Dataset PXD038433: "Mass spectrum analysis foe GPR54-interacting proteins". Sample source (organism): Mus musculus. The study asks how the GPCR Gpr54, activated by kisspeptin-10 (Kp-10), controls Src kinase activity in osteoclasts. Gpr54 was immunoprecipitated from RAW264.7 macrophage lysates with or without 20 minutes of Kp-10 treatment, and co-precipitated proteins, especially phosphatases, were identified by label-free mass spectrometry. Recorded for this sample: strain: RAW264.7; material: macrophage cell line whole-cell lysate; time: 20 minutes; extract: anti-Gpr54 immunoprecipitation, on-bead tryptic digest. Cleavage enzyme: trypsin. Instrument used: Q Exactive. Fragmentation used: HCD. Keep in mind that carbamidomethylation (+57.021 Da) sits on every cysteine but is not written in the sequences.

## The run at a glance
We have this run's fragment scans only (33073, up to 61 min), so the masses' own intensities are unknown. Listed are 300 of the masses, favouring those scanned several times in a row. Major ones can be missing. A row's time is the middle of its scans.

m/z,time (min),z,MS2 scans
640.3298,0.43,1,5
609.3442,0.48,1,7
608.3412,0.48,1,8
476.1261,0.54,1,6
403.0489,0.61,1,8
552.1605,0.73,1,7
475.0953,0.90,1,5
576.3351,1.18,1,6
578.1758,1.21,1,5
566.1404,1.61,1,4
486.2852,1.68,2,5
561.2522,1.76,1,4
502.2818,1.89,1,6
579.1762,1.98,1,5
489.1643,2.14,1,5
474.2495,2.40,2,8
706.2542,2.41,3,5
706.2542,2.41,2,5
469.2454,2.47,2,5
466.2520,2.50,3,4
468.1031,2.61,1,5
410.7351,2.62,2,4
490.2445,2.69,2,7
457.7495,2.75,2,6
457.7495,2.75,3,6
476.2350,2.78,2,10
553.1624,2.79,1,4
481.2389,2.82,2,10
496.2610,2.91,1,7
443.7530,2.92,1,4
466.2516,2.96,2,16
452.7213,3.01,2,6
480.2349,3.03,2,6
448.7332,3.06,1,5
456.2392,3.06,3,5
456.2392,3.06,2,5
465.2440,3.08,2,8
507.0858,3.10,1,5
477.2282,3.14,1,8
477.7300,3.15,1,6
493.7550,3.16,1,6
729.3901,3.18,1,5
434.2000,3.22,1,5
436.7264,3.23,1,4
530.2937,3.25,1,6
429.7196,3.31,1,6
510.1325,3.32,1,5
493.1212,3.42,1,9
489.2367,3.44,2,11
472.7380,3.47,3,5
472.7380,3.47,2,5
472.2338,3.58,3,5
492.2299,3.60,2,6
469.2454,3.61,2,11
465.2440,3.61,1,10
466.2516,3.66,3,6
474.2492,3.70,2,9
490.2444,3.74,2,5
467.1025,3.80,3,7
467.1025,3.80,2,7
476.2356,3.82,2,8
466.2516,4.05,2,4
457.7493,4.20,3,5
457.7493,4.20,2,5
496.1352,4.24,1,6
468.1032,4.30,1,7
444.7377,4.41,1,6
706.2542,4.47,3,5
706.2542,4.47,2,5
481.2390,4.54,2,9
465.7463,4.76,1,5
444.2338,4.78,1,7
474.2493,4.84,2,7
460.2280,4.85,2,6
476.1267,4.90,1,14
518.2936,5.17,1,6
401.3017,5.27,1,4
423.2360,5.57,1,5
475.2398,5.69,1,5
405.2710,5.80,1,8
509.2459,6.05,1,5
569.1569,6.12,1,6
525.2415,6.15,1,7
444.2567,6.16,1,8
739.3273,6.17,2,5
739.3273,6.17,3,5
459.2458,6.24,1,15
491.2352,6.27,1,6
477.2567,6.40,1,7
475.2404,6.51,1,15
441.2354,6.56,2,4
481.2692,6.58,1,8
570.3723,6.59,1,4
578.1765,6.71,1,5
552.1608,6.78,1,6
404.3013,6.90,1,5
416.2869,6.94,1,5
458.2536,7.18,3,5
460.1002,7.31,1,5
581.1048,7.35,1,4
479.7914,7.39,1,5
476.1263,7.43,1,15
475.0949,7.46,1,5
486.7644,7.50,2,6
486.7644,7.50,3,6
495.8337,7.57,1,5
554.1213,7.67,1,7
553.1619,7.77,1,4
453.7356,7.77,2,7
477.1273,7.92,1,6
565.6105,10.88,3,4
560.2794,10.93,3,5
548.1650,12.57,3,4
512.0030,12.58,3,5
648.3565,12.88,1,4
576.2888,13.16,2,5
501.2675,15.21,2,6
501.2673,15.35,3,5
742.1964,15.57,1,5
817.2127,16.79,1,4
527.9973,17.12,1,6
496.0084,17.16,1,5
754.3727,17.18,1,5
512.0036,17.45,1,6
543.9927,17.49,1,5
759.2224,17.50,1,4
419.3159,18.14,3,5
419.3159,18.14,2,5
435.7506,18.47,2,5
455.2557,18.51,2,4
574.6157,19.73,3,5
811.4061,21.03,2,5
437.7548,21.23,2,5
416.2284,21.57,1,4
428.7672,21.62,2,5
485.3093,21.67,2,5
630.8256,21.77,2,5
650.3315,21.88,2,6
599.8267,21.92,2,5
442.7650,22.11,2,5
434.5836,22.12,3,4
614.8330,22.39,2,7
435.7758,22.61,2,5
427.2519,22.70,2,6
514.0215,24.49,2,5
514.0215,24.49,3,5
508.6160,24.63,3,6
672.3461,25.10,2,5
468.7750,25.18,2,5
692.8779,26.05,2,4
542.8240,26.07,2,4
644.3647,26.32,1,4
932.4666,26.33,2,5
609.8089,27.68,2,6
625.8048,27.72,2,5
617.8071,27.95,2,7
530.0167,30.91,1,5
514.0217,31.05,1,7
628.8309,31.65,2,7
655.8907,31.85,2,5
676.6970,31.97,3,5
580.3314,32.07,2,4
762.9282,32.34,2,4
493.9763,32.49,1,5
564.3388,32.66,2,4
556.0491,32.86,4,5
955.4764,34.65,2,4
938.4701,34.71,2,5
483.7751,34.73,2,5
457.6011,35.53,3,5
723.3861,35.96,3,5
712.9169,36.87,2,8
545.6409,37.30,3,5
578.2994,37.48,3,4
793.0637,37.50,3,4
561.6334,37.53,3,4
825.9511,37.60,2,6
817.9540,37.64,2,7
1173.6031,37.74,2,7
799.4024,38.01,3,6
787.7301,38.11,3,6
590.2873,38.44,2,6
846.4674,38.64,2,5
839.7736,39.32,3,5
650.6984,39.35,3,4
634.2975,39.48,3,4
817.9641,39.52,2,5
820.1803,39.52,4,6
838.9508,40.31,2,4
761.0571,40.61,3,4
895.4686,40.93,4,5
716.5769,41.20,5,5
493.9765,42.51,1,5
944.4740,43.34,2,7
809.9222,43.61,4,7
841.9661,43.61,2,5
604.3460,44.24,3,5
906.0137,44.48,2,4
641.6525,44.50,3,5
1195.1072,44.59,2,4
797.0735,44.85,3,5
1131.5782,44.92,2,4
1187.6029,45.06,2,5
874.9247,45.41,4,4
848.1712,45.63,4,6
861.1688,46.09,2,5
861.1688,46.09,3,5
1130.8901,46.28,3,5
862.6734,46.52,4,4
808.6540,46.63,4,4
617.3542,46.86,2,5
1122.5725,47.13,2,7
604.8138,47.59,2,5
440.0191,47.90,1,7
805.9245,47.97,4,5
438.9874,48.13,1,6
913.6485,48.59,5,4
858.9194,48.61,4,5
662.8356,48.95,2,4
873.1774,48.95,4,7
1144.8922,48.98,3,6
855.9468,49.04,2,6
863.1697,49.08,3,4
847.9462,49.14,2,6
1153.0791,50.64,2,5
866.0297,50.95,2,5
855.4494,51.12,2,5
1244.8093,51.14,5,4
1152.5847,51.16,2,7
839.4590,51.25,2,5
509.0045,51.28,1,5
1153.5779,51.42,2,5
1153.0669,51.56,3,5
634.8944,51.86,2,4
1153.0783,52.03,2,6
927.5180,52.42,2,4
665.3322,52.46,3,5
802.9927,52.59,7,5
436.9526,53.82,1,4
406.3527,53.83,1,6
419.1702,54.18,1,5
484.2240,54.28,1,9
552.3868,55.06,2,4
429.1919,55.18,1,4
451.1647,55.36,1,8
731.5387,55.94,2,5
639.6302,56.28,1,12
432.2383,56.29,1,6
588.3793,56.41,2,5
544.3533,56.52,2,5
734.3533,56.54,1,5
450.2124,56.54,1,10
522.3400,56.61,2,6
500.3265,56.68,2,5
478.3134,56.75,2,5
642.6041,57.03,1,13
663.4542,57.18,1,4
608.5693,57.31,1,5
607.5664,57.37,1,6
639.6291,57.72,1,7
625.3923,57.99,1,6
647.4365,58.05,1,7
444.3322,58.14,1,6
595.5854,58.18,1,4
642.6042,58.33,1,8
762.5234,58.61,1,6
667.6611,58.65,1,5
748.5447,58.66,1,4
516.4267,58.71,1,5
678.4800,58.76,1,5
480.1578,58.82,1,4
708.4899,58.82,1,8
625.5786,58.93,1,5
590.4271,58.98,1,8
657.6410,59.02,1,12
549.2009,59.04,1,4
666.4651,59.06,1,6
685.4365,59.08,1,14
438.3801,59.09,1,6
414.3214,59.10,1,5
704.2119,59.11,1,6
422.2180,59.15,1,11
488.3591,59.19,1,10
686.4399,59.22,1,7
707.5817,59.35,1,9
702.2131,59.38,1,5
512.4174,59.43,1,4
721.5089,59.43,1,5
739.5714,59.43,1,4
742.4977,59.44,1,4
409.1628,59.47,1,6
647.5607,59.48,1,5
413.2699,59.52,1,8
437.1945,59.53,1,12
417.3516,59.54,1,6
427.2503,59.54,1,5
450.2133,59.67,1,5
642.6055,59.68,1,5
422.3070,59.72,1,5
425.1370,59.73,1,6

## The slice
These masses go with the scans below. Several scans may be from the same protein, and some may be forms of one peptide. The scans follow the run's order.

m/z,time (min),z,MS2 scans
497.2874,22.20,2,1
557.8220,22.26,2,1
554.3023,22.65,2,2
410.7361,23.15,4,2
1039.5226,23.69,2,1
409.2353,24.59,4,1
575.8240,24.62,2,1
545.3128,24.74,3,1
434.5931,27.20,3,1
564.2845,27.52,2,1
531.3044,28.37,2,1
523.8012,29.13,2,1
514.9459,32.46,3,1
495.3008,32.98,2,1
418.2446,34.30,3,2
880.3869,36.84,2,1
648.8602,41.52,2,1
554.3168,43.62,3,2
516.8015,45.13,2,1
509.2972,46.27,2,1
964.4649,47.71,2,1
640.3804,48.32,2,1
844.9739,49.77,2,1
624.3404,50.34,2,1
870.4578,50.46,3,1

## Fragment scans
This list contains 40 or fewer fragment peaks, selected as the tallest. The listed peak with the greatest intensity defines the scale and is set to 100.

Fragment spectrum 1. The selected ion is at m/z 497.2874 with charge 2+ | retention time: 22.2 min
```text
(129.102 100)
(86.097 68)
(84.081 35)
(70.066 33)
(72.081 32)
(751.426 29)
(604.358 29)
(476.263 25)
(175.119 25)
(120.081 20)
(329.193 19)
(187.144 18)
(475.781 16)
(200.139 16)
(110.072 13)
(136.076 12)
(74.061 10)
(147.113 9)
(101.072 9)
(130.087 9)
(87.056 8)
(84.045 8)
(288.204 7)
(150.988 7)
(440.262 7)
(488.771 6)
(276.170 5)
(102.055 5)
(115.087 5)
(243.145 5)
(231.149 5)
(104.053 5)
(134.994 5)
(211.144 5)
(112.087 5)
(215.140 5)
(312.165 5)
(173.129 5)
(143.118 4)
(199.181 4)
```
Hits:
- [Carbamyl]-AKFKFPGR, probability 85%
- other, probability 15%
Identified fragments:
| m/z | ion |
|---|---|
| 175.119 | y(1) |
| 329.193 | y(3) |
| 476.263 | y(4) |
| 604.358 | y(5) |
| 751.426 | y(6) |
| 440.262 | y(7)^2 |
| 243.145 | b(2) |
| 312.165 | y(3)-17 |
| 87.056 | a(1) |
| 488.771 | prec-17^2 |
| 70.066 | imm P |
| 84.081 | imm K-17 |
| 112.087 | imm R-17 |
| 120.081 | imm F |

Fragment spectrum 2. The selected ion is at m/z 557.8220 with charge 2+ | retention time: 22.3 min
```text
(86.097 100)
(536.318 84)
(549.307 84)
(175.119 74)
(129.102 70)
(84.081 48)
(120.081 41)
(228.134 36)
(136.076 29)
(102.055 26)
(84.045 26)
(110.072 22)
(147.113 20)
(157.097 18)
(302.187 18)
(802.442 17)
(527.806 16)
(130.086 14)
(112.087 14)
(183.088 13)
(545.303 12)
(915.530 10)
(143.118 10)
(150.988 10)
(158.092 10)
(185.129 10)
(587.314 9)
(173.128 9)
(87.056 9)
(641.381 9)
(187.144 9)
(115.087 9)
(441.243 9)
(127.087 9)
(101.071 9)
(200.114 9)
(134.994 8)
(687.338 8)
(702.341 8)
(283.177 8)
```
Hits:
- [Carbamyl]-RISAVAVAER, probability 85%
- other, probability 15%
Identified fragments:
| m/z | ion |
|---|---|
| 175.119 | y(1) |
| 545.303 | y(5) |
| 802.442 | y(8) |
| 915.530 | y(9) |
| 200.114 | b(1) |
| 641.381 | b(6) |
| 158.092 | y(1)-17 |
| 549.307 | prec-17^2 |
| 84.045 | imm E-18 |
| 86.097 | imm L/I |
| 102.055 | imm E |
| 112.087 | imm R-17 |

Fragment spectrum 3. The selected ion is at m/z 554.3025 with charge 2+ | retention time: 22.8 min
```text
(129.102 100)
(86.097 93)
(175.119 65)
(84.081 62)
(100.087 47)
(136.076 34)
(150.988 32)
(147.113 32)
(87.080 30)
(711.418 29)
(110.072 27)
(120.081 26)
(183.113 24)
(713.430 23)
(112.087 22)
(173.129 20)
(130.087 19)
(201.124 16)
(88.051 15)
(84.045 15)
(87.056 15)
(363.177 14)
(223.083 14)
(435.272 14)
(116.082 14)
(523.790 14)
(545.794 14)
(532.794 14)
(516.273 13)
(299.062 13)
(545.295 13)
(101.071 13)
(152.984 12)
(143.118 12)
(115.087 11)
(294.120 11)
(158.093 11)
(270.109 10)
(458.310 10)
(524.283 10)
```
Hits: no confident match

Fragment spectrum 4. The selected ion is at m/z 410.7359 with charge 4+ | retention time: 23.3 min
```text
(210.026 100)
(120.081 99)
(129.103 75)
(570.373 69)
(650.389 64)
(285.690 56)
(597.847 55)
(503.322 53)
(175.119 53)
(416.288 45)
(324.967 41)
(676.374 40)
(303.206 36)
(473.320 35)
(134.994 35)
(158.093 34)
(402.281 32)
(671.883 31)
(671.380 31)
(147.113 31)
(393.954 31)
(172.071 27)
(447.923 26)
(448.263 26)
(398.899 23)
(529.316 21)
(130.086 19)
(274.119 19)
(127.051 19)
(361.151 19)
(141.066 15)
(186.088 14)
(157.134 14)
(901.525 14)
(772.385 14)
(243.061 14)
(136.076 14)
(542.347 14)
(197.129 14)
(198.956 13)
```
Hits:
- NALFHRPSFPAVKR, probability 99%
Identified fragments:
| m/z | ion |
|---|---|
| 175.119 | y(1) |
| 402.281 | y(3) |
| 473.320 | y(4) |
| 570.373 | y(5) |
| 285.690 | y(5)^2 |
| 901.525 | y(8) |
| 529.316 | y(9)^2 |
| 597.847 | y(10)^2 |
| 398.899 | y(10)^3 |
| 671.380 | y(11)^2 |
| 447.923 | y(11)^3 |
| 186.088 | b(2) |
| 158.093 | a(2) |
| 120.081 | imm F |
| 671.883 | y(11)^2 13C |

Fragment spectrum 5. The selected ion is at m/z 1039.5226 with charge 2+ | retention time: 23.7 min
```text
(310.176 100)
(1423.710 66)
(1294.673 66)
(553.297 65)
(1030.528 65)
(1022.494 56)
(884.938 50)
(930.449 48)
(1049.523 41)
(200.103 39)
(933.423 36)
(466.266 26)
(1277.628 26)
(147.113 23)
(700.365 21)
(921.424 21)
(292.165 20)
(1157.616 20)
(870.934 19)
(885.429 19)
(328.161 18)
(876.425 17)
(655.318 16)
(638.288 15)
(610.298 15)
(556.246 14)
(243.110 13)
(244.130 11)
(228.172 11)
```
Hits:
- AQQNNVEHKVETFSGVYK, probability 99%
Identified fragments:
| m/z | ion |
|---|---|
| 147.113 | y(1) |
| 310.176 | y(2) |
| 466.266 | y(4) |
| 553.297 | y(5) |
| 700.365 | y(6) |
| 930.449 | y(8) |
| 1157.616 | y(10) |
| 1294.673 | y(11) |
| 1423.710 | y(12) |
| 200.103 | b(2) |
| 328.161 | b(3) |
| 556.246 | b(5) |
| 655.318 | b(6) |
| 921.424 | b(8) |
| 1049.523 | b(9) |
| 1277.628 | b(11) |
| 884.938 | b(16)^2 |
| 292.165 | y(2)-18 |
| 638.288 | b(6)-17 |
| 876.425 | b(16)-17^2 |
| 1030.528 | prec-18^2 |
| 228.172 | internal KV |
| 243.110 | internal QN |
| 244.130 | internal SGV |

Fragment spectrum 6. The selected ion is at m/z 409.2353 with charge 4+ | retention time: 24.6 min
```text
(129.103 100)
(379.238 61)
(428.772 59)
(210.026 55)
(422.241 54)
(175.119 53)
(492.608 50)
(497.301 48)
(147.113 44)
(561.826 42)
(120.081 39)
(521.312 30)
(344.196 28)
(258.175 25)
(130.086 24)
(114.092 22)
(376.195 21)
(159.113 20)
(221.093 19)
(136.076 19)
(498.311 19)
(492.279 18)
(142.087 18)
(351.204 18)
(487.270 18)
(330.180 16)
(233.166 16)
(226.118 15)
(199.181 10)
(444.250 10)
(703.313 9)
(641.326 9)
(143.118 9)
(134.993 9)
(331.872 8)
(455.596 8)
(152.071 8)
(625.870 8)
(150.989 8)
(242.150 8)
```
Hits:
- [Formyl]-LQNKEHVIEALRR, probability 80%
- other, probability 20%
Identified fragments:
| m/z | ion |
|---|---|
| 175.119 | y(1) |
| 258.175 | y(4)^2 |
| 379.238 | y(6)^2 |
| 428.772 | y(7)^2 |
| 497.301 | y(8)^2 |
| 331.872 | y(8)^3 |
| 561.826 | y(9)^2 |
| 625.870 | y(10)^2 |
| 455.596 | y(11)^3 |
| 142.087 | b(1) |
| 641.326 | b(5) |
| 487.270 | b(12)^3 |
| 498.311 | y(4)-17 |
| 114.092 | a(1) |
| 242.150 | a(2) |

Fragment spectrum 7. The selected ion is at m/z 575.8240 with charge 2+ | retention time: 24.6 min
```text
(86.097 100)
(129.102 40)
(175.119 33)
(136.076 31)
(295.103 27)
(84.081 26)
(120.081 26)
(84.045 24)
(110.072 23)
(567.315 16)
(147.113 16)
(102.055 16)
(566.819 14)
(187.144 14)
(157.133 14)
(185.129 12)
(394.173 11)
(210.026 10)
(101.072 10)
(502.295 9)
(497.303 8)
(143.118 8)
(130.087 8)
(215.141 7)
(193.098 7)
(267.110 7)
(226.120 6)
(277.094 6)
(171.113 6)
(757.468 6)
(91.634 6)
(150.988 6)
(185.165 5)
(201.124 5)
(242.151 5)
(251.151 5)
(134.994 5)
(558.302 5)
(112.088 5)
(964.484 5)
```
Hits:
- [Formyl]-EHVIEALRR, probability 80%
- other, probability 20%
Identified fragments:
| m/z | ion |
|---|---|
| 175.119 | y(1) |
| 757.468 | y(6) |
| 497.303 | y(8)^2 |
| 295.103 | b(2) |
| 394.173 | b(3) |
| 277.094 | b(2)-18 |
| 267.110 | a(2) |
| 566.819 | prec-18^2 |
| 157.133 | internal AL-28 |
| 185.129 | internal AL |
| 84.045 | imm E-18 |
| 86.097 | imm L/I |
| 102.055 | imm E |
| 110.072 | imm H |
| 112.088 | imm R-17 |

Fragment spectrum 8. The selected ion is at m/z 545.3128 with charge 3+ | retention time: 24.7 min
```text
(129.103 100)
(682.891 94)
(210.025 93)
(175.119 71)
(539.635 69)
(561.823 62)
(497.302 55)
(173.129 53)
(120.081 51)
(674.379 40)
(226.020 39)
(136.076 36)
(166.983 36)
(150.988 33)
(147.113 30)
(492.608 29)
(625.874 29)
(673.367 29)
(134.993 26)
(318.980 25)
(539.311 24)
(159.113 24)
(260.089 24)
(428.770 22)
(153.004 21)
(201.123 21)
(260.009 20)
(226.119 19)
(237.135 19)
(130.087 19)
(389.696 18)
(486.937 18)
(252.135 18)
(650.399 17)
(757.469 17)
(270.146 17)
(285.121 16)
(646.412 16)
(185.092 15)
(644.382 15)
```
Hits:
- [Formyl]-LQNKEHVIEALRR, probability 85%
- other, probability 15%
Identified fragments:
| m/z | ion |
|---|---|
| 175.119 | y(1) |
| 644.382 | y(5) |
| 757.469 | y(6) |
| 428.770 | y(7)^2 |
| 497.302 | y(8)^2 |
| 561.823 | y(9)^2 |
| 625.874 | y(10)^2 |
| 682.891 | y(11)^2 |
| 270.146 | b(2) |
| 389.696 | b(6)^2 |
| 674.379 | y(11)-17^2 |
| 252.135 | b(2)-18 |
| 539.311 | prec-18^3 |
| 539.635 | prec-17^3 |

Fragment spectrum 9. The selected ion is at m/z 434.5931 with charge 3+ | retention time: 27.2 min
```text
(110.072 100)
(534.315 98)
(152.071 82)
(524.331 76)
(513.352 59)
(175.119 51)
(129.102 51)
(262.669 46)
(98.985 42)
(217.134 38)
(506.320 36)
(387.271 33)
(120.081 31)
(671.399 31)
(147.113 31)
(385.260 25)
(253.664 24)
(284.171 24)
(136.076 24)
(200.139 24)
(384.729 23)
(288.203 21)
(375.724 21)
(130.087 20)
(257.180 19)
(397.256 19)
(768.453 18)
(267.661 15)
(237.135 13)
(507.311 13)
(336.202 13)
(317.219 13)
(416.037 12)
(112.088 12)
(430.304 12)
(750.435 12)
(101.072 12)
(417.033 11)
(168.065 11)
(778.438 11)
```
Hits:
- [Formyl]-VRLHPFHVIR, probability 85%
- other, probability 15%
Identified fragments:
| m/z | ion |
|---|---|
| 175.119 | y(1) |
| 288.203 | y(2) |
| 387.271 | y(3) |
| 524.331 | y(4) |
| 262.669 | y(4)^2 |
| 671.399 | y(5) |
| 336.202 | y(5)^2 |
| 768.453 | y(6) |
| 384.729 | y(6)^2 |
| 284.171 | b(2) |
| 397.256 | b(3) |
| 534.315 | b(4) |
| 267.661 | b(4)^2 |
| 778.438 | b(6) |
| 506.320 | y(4)-18 |
| 237.135 | internal HV |
| 110.072 | imm H |
| 112.088 | imm R-17 |
| 120.081 | imm F |

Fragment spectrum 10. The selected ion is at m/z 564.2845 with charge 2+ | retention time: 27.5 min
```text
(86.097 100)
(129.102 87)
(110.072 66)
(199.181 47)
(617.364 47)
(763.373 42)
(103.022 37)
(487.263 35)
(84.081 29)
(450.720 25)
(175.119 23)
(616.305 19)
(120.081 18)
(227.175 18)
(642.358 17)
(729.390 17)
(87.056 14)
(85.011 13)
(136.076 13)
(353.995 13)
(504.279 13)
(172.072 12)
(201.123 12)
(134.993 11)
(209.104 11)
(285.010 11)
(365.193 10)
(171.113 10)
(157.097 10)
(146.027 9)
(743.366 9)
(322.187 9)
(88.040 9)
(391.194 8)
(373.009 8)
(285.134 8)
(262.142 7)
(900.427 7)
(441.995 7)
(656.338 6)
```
Hits:
- [Carbamyl]-LAHFEPSQR, probability 75%
- other, probability 25%
Identified fragments:
| m/z | ion |
|---|---|
| 175.119 | y(1) |
| 487.263 | y(4) |
| 616.305 | y(5) |
| 763.373 | y(6) |
| 900.427 | y(7) |
| 450.720 | y(7)^2 |
| 157.097 | b(1) |
| 365.193 | b(3) |
| 129.102 | a(1) |
| 209.104 | internal AH |
| 285.134 | internal HF |
| 86.097 | imm L/I |
| 110.072 | imm H |
| 120.081 | imm F |

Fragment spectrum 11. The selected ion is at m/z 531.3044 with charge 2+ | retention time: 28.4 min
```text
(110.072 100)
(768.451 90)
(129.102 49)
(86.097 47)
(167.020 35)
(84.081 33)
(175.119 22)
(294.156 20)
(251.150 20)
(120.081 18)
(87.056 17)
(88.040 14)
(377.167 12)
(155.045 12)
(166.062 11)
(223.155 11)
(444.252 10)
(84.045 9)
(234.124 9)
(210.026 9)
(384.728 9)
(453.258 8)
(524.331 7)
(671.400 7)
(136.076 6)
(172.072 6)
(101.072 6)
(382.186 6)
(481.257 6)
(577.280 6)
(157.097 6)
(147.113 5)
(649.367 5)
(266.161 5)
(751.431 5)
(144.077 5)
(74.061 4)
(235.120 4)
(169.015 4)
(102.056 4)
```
Relative to scan 9, the neutral mass is about 240.16 Da lighter. Shared peaks include that scan's y(1), y(4), y(5), y(6) and y(6)^2. Moved by the same mass: that scan's b(3) to 157.097 (b(1) here), b(4) to 294.156 (b(2) here).
Hits:
- [Carbamyl]-LHPFHVIR, probability 85%
- other, probability 15%
Identified fragments:
| m/z | ion |
|---|---|
| 175.119 | y(1) |
| 524.331 | y(4) |
| 671.400 | y(5) |
| 768.451 | y(6) |
| 384.728 | y(6)^2 |
| 453.258 | y(7)^2 |
| 157.097 | b(1) |
| 294.156 | b(2) |
| 444.252 | b(7)^2 |
| 751.431 | y(6)-17 |
| 129.102 | a(1) |
| 266.161 | a(2) |
| 235.120 | internal HP |
| 382.186 | internal HPF |
| 481.257 | internal PFHV |
| 86.097 | imm L/I |
| 110.072 | imm H |
| 120.081 | imm F |

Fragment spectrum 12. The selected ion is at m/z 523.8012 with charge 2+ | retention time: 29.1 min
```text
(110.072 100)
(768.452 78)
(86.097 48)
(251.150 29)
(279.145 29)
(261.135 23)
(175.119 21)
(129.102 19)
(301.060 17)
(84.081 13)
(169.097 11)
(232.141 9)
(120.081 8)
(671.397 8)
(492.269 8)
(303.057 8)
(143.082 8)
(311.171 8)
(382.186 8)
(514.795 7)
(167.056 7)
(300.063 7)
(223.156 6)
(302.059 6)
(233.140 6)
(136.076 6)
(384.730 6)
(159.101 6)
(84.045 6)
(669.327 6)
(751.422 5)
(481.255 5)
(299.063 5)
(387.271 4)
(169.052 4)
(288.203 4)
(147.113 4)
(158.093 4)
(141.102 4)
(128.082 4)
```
Against scan 9, this peptide measures about 255.17 Da lighter. Shared peaks include that scan's y(1), y(2), y(3), y(5), y(6) and y(6)^2. Moved by the same mass: scan 9's b(4) to 279.145 (b(2) here).
Hits:
- [Formyl]-LHPFHVIR, probability 80%
- other, probability 20%
Identified fragments:
| m/z | ion |
|---|---|
| 175.119 | y(1) |
| 288.203 | y(2) |
| 387.271 | y(3) |
| 671.397 | y(5) |
| 768.452 | y(6) |
| 384.730 | y(6)^2 |
| 279.145 | b(2) |
| 158.093 | y(1)-17 |
| 751.422 | y(6)-17 |
| 261.135 | b(2)-18 |
| 251.150 | a(2) |
| 514.795 | prec-18^2 |
| 382.186 | internal HPF |
| 481.255 | internal PFHV |
| 86.097 | imm L/I |
| 110.072 | imm H |
| 120.081 | imm F |

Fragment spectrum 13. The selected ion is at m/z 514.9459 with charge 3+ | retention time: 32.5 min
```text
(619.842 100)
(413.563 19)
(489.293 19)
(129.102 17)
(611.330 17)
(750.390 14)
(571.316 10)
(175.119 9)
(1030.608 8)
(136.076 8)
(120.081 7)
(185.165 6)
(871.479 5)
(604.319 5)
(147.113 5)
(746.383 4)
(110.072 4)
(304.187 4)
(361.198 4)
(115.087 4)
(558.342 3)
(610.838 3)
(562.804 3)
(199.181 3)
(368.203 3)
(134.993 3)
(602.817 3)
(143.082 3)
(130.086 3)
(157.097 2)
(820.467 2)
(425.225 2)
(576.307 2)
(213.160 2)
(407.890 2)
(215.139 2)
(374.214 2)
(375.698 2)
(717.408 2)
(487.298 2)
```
Hits:
- [Formyl]-YIPNRGPLDKWR, probability 90%
Identified fragments:
| m/z | ion |
|---|---|
| 175.119 | y(1) |
| 361.198 | y(2) |
| 489.293 | y(3) |
| 604.319 | y(4) |
| 717.408 | y(5) |
| 871.479 | y(7) |
| 571.316 | y(9)^2 |
| 619.842 | y(10)^2 |
| 413.563 | y(10)^3 |
| 562.804 | y(9)-17^2 |
| 610.838 | y(10)-18^2 |
| 611.330 | y(10)-17^2 |
| 368.203 | internal PNR |
| 425.225 | internal PNRG |
| 136.076 | imm Y |

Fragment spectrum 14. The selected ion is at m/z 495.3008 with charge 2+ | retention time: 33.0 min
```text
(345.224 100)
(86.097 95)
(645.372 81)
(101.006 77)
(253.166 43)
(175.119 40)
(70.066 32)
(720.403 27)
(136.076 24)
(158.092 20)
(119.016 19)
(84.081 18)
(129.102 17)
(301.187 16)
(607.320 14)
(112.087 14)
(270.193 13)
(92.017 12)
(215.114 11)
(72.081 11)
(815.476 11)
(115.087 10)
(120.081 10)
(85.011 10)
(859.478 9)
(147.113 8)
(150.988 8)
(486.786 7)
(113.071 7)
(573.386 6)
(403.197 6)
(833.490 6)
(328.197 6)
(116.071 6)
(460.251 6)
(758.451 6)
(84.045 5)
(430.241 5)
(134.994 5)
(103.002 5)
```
Hits:
- IRIFDLGR, probability 99%
Identified fragments:
| m/z | ion |
|---|---|
| 175.119 | y(1) |
| 345.224 | y(3) |
| 460.251 | y(4) |
| 607.320 | y(5) |
| 720.403 | y(6) |
| 270.193 | b(2) |
| 645.372 | b(5) |
| 758.451 | b(6) |
| 815.476 | b(7) |
| 158.092 | y(1)-17 |
| 215.114 | y(2)-17 |
| 328.197 | y(3)-17 |
| 859.478 | y(7)-17 |
| 430.241 | y(7)-17^2 |
| 253.166 | b(2)-17 |
| 486.786 | prec-17^2 |
| 86.097 | imm L/I |
| 112.087 | imm R-17 |
| 120.081 | imm F |

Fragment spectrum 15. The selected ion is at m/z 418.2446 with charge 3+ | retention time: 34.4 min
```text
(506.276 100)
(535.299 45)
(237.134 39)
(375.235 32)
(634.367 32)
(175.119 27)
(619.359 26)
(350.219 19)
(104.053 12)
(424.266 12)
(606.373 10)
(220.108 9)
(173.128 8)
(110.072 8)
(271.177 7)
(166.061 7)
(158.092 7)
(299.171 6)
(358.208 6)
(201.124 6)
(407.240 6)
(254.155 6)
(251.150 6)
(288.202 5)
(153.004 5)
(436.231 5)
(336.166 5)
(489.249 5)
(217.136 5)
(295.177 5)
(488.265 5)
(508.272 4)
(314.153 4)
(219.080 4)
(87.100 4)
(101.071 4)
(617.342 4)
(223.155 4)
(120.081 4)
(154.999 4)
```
Hits:
- VHIGQVIMSIR, probability 99%
Identified fragments:
| m/z | ion |
|---|---|
| 175.119 | y(1) |
| 288.202 | y(2) |
| 375.235 | y(3) |
| 506.276 | y(4) |
| 619.359 | y(5) |
| 237.134 | b(2) |
| 350.219 | b(3) |
| 407.240 | b(4) |
| 535.299 | b(5) |
| 634.367 | b(6) |
| 158.092 | y(1)-17 |
| 271.177 | y(2)-17 |
| 358.208 | y(3)-17 |
| 488.265 | y(4)-18 |
| 489.249 | y(4)-17 |
| 617.342 | b(6)-17 |
| 606.373 | a(6) |
| 173.128 | internal SI-28 |
| 201.124 | internal SI |
| 219.080 | internal MS |
| 223.155 | internal HI-28 |
| 251.150 | internal HI |
| 299.171 | internal IGQ |
| 436.231 | internal HIGQ |
| 101.071 | imm Q |
| 104.053 | imm M |
| 110.072 | imm H |

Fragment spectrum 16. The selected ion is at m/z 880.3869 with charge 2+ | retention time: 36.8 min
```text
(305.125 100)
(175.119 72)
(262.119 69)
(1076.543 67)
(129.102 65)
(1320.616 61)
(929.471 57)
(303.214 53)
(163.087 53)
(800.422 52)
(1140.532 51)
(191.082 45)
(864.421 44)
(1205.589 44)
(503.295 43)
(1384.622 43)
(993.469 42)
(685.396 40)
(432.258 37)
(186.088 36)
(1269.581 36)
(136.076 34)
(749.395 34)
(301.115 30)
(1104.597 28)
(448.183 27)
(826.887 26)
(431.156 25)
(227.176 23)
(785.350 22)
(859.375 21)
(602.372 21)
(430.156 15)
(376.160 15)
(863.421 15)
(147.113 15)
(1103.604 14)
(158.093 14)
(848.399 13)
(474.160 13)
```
Hits:
- [Carbamyl]-FNADEFEDM[Oxidation]VAEKR, probability 90%
Identified fragments:
| m/z | ion |
|---|---|
| 175.119 | y(1) |
| 303.214 | y(2) |
| 432.258 | y(3) |
| 503.295 | y(4) |
| 602.372 | y(5) |
| 749.395 | y(6) |
| 864.421 | y(7) |
| 993.469 | y(8) |
| 1140.532 | y(9) |
| 1269.581 | y(10) |
| 1384.622 | y(11) |
| 785.350 | y(13)^2 |
| 191.082 | b(1) |
| 305.125 | b(2) |
| 376.160 | b(3) |
| 158.093 | y(1)-17 |
| 685.396 | y(6)-64 |
| 929.471 | y(8)-64 |
| 1076.543 | y(9)-64 |
| 1205.589 | y(10)-64 |
| 1320.616 | y(11)-64 |
| 474.160 | b(4)-17 |
| 163.087 | a(1) |
| 186.088 | internal NA |
| 301.115 | internal NAD |
| 430.156 | internal NADE |

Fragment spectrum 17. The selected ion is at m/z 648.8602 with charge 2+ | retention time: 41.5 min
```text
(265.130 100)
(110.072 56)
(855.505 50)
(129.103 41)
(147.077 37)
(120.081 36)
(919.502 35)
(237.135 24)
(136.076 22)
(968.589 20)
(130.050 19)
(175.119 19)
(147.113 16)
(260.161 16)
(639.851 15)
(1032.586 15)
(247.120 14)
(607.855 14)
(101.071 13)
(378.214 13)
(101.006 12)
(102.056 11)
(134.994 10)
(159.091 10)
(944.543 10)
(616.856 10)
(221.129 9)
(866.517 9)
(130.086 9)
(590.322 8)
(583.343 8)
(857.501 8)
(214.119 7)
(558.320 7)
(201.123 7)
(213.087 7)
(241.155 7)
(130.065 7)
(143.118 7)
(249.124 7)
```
Hits:
- [Formyl]-VHIGQVIM[Oxidation]SIR, probability 30%
- other, probability 70%
Identified fragments:
| m/z | ion |
|---|---|
| 175.119 | y(1) |
| 919.502 | y(8) |
| 1032.586 | y(9) |
| 265.130 | b(2) |
| 378.214 | b(3) |
| 855.505 | y(8)-64 |
| 968.589 | y(9)-64 |
| 247.120 | b(2)-18 |
| 237.135 | a(2) |
| 616.856 | prec-64^2 |
| 639.851 | prec-18^2 |
| 101.071 | imm Q |
| 110.072 | imm H |

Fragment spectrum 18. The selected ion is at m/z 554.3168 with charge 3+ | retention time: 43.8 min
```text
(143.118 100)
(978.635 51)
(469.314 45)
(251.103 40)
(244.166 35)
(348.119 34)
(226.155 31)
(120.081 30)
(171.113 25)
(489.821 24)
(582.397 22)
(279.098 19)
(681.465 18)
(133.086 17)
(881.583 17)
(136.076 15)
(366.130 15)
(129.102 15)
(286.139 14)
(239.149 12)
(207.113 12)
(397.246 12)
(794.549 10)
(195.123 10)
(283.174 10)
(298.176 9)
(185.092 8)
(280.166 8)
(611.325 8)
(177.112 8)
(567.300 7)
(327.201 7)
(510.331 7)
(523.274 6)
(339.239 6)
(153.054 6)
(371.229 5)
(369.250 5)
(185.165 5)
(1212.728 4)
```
Hits:
- GIDYSFPSLVLPKPK, probability 99%
Identified fragments:
| m/z | ion |
|---|---|
| 244.166 | y(2) |
| 469.314 | y(4) |
| 582.397 | y(5) |
| 681.465 | y(6) |
| 794.549 | y(7) |
| 881.583 | y(8) |
| 978.635 | y(9) |
| 489.821 | y(9)^2 |
| 1212.728 | y(11) |
| 171.113 | b(2) |
| 286.139 | b(3) |
| 129.102 | y(1)-18 |
| 226.155 | y(2)-18 |
| 143.118 | a(2) |
| 185.092 | internal PS |
| 251.103 | internal YS |
| 279.098 | internal DY |
| 280.166 | internal PSL-18 |
| 298.176 | internal PSL |
| 339.239 | internal LPK |
| 348.119 | internal DYS-18 |
| 366.130 | internal DYS |
| 397.246 | internal PSLV |
| 510.331 | internal PSLVL |
| 120.081 | imm F |
| 136.076 | imm Y |

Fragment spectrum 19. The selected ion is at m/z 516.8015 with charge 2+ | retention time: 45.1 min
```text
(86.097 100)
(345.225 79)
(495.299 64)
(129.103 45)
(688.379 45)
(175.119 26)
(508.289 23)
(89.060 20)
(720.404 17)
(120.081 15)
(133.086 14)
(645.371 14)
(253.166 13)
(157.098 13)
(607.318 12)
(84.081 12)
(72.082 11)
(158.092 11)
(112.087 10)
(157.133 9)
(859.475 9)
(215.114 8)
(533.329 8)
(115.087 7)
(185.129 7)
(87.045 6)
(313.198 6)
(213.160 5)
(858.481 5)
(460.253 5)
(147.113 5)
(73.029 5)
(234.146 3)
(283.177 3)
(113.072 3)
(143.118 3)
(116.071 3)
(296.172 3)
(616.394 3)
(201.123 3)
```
Relative to scan 14, the neutral mass is about 43.00 Da heavier. Recurring here: that scan's y(1), y(3), y(4), y(5) and y(6). Moved by the same mass: that scan's b(2) to 313.198, b(5) to 688.379, b(7) to 858.481.
Hits:
- [Carbamyl]-IRIFDLGR, probability 85%
- other, probability 15%
Identified fragments:
| m/z | ion |
|---|---|
| 175.119 | y(1) |
| 345.225 | y(3) |
| 460.253 | y(4) |
| 607.318 | y(5) |
| 720.404 | y(6) |
| 157.098 | b(1) |
| 313.198 | b(2) |
| 688.379 | b(5) |
| 858.481 | b(7) |
| 158.092 | y(1)-17 |
| 215.114 | y(2)-17 |
| 859.475 | y(7)-17 |
| 296.172 | b(2)-17 |
| 129.103 | a(1) |
| 508.289 | prec-17^2 |
| 86.097 | imm L/I |
| 112.087 | imm R-17 |
| 120.081 | imm F |

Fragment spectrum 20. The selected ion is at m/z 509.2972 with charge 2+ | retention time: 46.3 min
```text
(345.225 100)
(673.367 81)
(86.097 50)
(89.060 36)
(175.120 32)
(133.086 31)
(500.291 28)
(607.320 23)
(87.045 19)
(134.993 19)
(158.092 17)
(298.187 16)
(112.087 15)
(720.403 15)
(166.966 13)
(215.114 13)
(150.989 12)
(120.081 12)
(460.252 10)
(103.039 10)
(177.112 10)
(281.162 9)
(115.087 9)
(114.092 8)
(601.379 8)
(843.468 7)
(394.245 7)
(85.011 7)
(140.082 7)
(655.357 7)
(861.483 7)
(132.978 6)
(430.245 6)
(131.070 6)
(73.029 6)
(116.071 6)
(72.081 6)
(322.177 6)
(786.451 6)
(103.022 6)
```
Against scan 14, the neutral mass is about 27.99 Da heavier. The peaks in common include that scan's y(1), y(3), y(4), y(5) and y(6). Moved by the same mass: scan 14's b(2) to 298.187, b(5) to 673.367, b(6) to 786.451, b(7) to 843.468.
Hits:
- [Formyl]-IRIFDLGR, probability 85%
- other, probability 15%
Identified fragments:
| m/z | ion |
|---|---|
| 175.120 | y(1) |
| 345.225 | y(3) |
| 460.252 | y(4) |
| 607.320 | y(5) |
| 720.403 | y(6) |
| 298.187 | b(2) |
| 673.367 | b(5) |
| 786.451 | b(6) |
| 843.468 | b(7) |
| 158.092 | y(1)-17 |
| 215.114 | y(2)-17 |
| 430.245 | y(7)-17^2 |
| 281.162 | b(2)-17 |
| 394.245 | b(3)-17 |
| 655.357 | b(5)-18 |
| 114.092 | a(1) |
| 500.291 | prec-18^2 |
| 86.097 | imm L/I |
| 112.087 | imm R-17 |
| 120.081 | imm F |

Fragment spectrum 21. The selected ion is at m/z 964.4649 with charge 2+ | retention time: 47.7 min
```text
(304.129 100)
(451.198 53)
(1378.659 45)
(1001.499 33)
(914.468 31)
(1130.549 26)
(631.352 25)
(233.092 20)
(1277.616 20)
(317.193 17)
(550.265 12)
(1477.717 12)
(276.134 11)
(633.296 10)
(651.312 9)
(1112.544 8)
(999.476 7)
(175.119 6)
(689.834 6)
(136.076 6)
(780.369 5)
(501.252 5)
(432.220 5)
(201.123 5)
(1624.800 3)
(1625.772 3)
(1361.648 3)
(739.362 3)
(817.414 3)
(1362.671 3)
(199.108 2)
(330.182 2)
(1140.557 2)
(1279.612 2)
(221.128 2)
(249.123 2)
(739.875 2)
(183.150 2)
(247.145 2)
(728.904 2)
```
Hits:
- [Formyl]-GFAFVTFESPADAKDAAR, probability 90%
Identified fragments:
| m/z | ion |
|---|---|
| 175.119 | y(1) |
| 317.193 | y(3) |
| 432.220 | y(4) |
| 631.352 | y(6) |
| 817.414 | y(8) |
| 914.468 | y(9) |
| 1001.499 | y(10) |
| 501.252 | y(10)^2 |
| 1130.549 | y(11) |
| 1277.616 | y(12) |
| 1378.659 | y(13) |
| 689.834 | y(13)^2 |
| 1477.717 | y(14) |
| 739.362 | y(14)^2 |
| 1624.800 | y(15) |
| 233.092 | b(2) |
| 304.129 | b(3) |
| 451.198 | b(4) |
| 550.265 | b(5) |
| 651.312 | b(6) |
| 780.369 | b(7)-18 |
| 276.134 | a(3) |
| 201.123 | internal VT |
| 221.128 | internal TF-28 |
| 247.145 | internal FV |
| 249.123 | internal TF |

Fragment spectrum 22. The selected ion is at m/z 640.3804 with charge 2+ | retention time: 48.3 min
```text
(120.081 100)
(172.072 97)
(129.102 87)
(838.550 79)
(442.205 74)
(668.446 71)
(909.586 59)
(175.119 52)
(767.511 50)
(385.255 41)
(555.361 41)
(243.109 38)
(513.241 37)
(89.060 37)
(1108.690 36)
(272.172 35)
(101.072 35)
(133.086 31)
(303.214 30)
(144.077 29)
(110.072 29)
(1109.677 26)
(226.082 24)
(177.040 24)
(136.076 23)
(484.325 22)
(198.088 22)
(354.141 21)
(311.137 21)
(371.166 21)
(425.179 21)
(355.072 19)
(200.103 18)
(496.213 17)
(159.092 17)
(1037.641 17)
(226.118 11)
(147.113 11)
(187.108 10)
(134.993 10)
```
Hits:
- LTRIAIVNHDK, probability 99%
Identified fragments:
| m/z | ion |
|---|---|
| 147.113 | y(1) |
| 513.241 | y(4) |
| 484.325 | b(4) |
| 555.361 | b(5) |
| 668.446 | b(6) |
| 767.511 | b(7) |
| 129.102 | y(1)-18 |
| 496.213 | y(4)-17 |
| 110.072 | imm H |

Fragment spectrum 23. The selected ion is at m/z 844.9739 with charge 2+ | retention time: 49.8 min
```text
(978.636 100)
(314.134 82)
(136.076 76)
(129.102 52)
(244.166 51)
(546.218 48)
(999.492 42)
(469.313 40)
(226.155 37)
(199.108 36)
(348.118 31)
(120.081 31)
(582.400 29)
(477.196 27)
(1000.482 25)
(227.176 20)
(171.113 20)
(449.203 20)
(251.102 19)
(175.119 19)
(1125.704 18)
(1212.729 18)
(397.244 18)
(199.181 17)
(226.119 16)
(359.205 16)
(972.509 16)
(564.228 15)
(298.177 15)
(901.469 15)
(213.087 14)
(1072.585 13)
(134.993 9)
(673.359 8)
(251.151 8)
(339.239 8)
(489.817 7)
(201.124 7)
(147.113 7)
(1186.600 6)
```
Against scan 18, the neutral mass is about 28.00 Da heavier. The peaks in common include that scan's y(2), y(4), y(5), y(9), y(9)^2 and y(11).
Hits:
- [Formyl]-GIDYSFPSLVLPKPK, probability 85%
- other, probability 15%
Identified fragments:
| m/z | ion |
|---|---|
| 147.113 | y(1) |
| 244.166 | y(2) |
| 469.313 | y(4) |
| 582.400 | y(5) |
| 978.636 | y(9) |
| 489.817 | y(9)^2 |
| 1125.704 | y(10) |
| 1212.729 | y(11) |
| 199.108 | b(2) |
| 314.134 | b(3) |
| 477.196 | b(4) |
| 564.228 | b(5) |
| 129.102 | y(1)-18 |
| 226.155 | y(2)-18 |
| 546.218 | b(5)-18 |
| 171.113 | a(2) |
| 449.203 | a(4) |
| 201.124 | internal SL |
| 251.102 | internal YS |
| 298.177 | internal PSL |
| 339.239 | internal LPK |
| 397.244 | internal PSLV |
| 120.081 | imm F |
| 136.076 | imm Y |

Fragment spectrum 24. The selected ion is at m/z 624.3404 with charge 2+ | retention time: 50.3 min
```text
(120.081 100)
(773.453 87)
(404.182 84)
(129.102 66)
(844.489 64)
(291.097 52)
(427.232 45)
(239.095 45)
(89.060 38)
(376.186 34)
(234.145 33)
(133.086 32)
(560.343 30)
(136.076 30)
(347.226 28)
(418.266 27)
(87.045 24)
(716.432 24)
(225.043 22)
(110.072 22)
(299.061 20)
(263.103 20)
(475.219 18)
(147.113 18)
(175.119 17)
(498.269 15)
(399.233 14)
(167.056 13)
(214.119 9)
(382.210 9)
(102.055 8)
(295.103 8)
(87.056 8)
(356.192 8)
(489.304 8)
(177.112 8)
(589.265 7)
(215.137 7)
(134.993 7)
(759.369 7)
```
Hits:
- [Formyl]-DFLAGGVAAAISK, probability 90%
Identified fragments:
| m/z | ion |
|---|---|
| 147.113 | y(1) |
| 234.145 | y(2) |
| 347.226 | y(3) |
| 418.266 | y(4) |
| 489.304 | y(5) |
| 560.343 | y(6) |
| 716.432 | y(8) |
| 773.453 | y(9) |
| 844.489 | y(10) |
| 291.097 | b(2) |
| 404.182 | b(3) |
| 475.219 | b(4) |
| 589.265 | b(6) |
| 759.369 | b(8) |
| 129.102 | y(1)-18 |
| 263.103 | a(2) |
| 376.186 | a(3) |
| 214.119 | internal GGV |
| 120.081 | imm F |

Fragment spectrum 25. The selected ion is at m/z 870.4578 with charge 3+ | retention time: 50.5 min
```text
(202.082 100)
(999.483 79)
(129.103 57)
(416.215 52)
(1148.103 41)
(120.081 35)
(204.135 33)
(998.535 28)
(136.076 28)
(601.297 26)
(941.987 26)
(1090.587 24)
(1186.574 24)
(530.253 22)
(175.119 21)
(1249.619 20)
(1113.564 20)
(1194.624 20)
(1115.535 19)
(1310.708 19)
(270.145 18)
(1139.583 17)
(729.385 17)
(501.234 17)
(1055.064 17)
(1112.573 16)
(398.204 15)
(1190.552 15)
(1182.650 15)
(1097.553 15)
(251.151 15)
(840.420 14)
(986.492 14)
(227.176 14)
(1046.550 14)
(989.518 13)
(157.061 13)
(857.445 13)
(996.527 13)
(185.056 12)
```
Hits:
- SNIDALLGRLEQIAEEQKANPDGK, probability 99%
Identified fragments:
| m/z | ion |
|---|---|
| 204.135 | y(2) |
| 416.215 | y(4) |
| 530.253 | y(5) |
| 601.297 | y(6) |
| 729.385 | y(7) |
| 857.445 | y(8) |
| 986.492 | y(9) |
| 1115.535 | y(10) |
| 1186.574 | y(11) |
| 941.987 | y(17)^2 |
| 998.535 | y(18)^2 |
| 1055.064 | y(19)^2 |
| 1090.587 | y(20)^2 |
| 1148.103 | y(21)^2 |
| 202.082 | b(2) |
| 501.234 | b(5) |
| 1182.650 | b(11) |
| 1310.708 | b(12) |
| 129.103 | y(1)-18 |
| 398.204 | y(4)-18 |
| 840.420 | y(8)-17 |
| 989.518 | y(18)-18^2 |
| 1046.550 | y(19)-17^2 |
| 1139.583 | y(21)-17^2 |
| 185.056 | b(2)-17 |
| 996.527 | b(18)-17^2 |
| 1194.624 | b(22)-18^2 |
| 227.176 | internal LL |

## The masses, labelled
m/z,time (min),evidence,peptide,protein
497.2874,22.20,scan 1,[Carbamyl]-AKFKFPGR,Rpl10 (or a close relative)
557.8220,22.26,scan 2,[Carbamyl]-RISAVAVAER,Dhx9
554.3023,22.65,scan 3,not assigned,-
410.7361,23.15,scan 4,NALFHRPSFPAVKR,Nifk
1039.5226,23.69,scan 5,AQQNNVEHKVETFSGVYK,Rps7
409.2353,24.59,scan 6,[Formyl]-LQNKEHVIEALRR (uncertain),"Rpl10 (or a close relative), if the peptide is right"
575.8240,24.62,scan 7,[Formyl]-EHVIEALRR (uncertain),"Rpl10 (or a close relative), if the peptide is right"
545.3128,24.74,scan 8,[Formyl]-LQNKEHVIEALRR,Rpl10 (or a close relative)
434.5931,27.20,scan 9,[Formyl]-VRLHPFHVIR,Rpl10 (or a close relative)
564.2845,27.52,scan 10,[Carbamyl]-LAHFEPSQR (uncertain),"Dhx9, if the peptide is right"
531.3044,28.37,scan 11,[Carbamyl]-LHPFHVIR,Rpl10 (or a close relative)
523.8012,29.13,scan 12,[Formyl]-LHPFHVIR (uncertain),"Rpl10 (or a close relative), if the peptide is right"
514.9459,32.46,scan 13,[Formyl]-YIPNRGPLDKWR,Rpl10
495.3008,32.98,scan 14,IRIFDLGR,Rpl10 (or a close relative)
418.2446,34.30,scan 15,VHIGQVIMSIR,Rpl10 (or a close relative)
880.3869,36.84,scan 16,[Carbamyl]-FNADEFEDM[Oxidation]VAEKR,Rpl10
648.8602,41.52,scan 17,[Formyl]-VHIGQVIM[Oxidation]SIR (only a guess),"Rpl10 (or a close relative), if the peptide is right"
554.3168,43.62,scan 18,GIDYSFPSLVLPKPK,Nifk
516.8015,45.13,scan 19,[Carbamyl]-IRIFDLGR,Rpl10 (or a close relative)
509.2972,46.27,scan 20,[Formyl]-IRIFDLGR,Rpl10 (or a close relative)
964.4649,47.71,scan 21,[Formyl]-GFAFVTFESPADAKDAAR,Rbmxl1 (or a close relative)
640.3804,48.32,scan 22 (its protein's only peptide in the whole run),LTRIAIVNHDK,Abce1 (rests on one peptide)
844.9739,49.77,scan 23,[Formyl]-GIDYSFPSLVLPKPK,Nifk
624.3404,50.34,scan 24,[Formyl]-DFLAGGVAAAISK,Slc25a5
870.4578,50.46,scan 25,SNIDALLGRLEQIAEEQKANPDGK,Raly

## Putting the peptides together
- Scans 1, 8, 9, 11, 13, 14, 15, 16, 19 and 20: 8 peptides of Large ribosomal subunit protein uL16 (Rpl10, Q6ZWV3). These scans cover residues 31-38, 89-98, 129-139, 142-162, 176-189 and 199-210 of its 214 residues. 6 of the peptides could also come from a close relative. Scans 6, 7, 12 and 17 may belong here too.
- Scans 4, 18 and 23: 2 peptides of MKI67 FHA domain-interacting nucleolar phosphoprotein (Nifk, Q91VE6). These scans cover residues 137-150 and 182-196 of its 317 residues.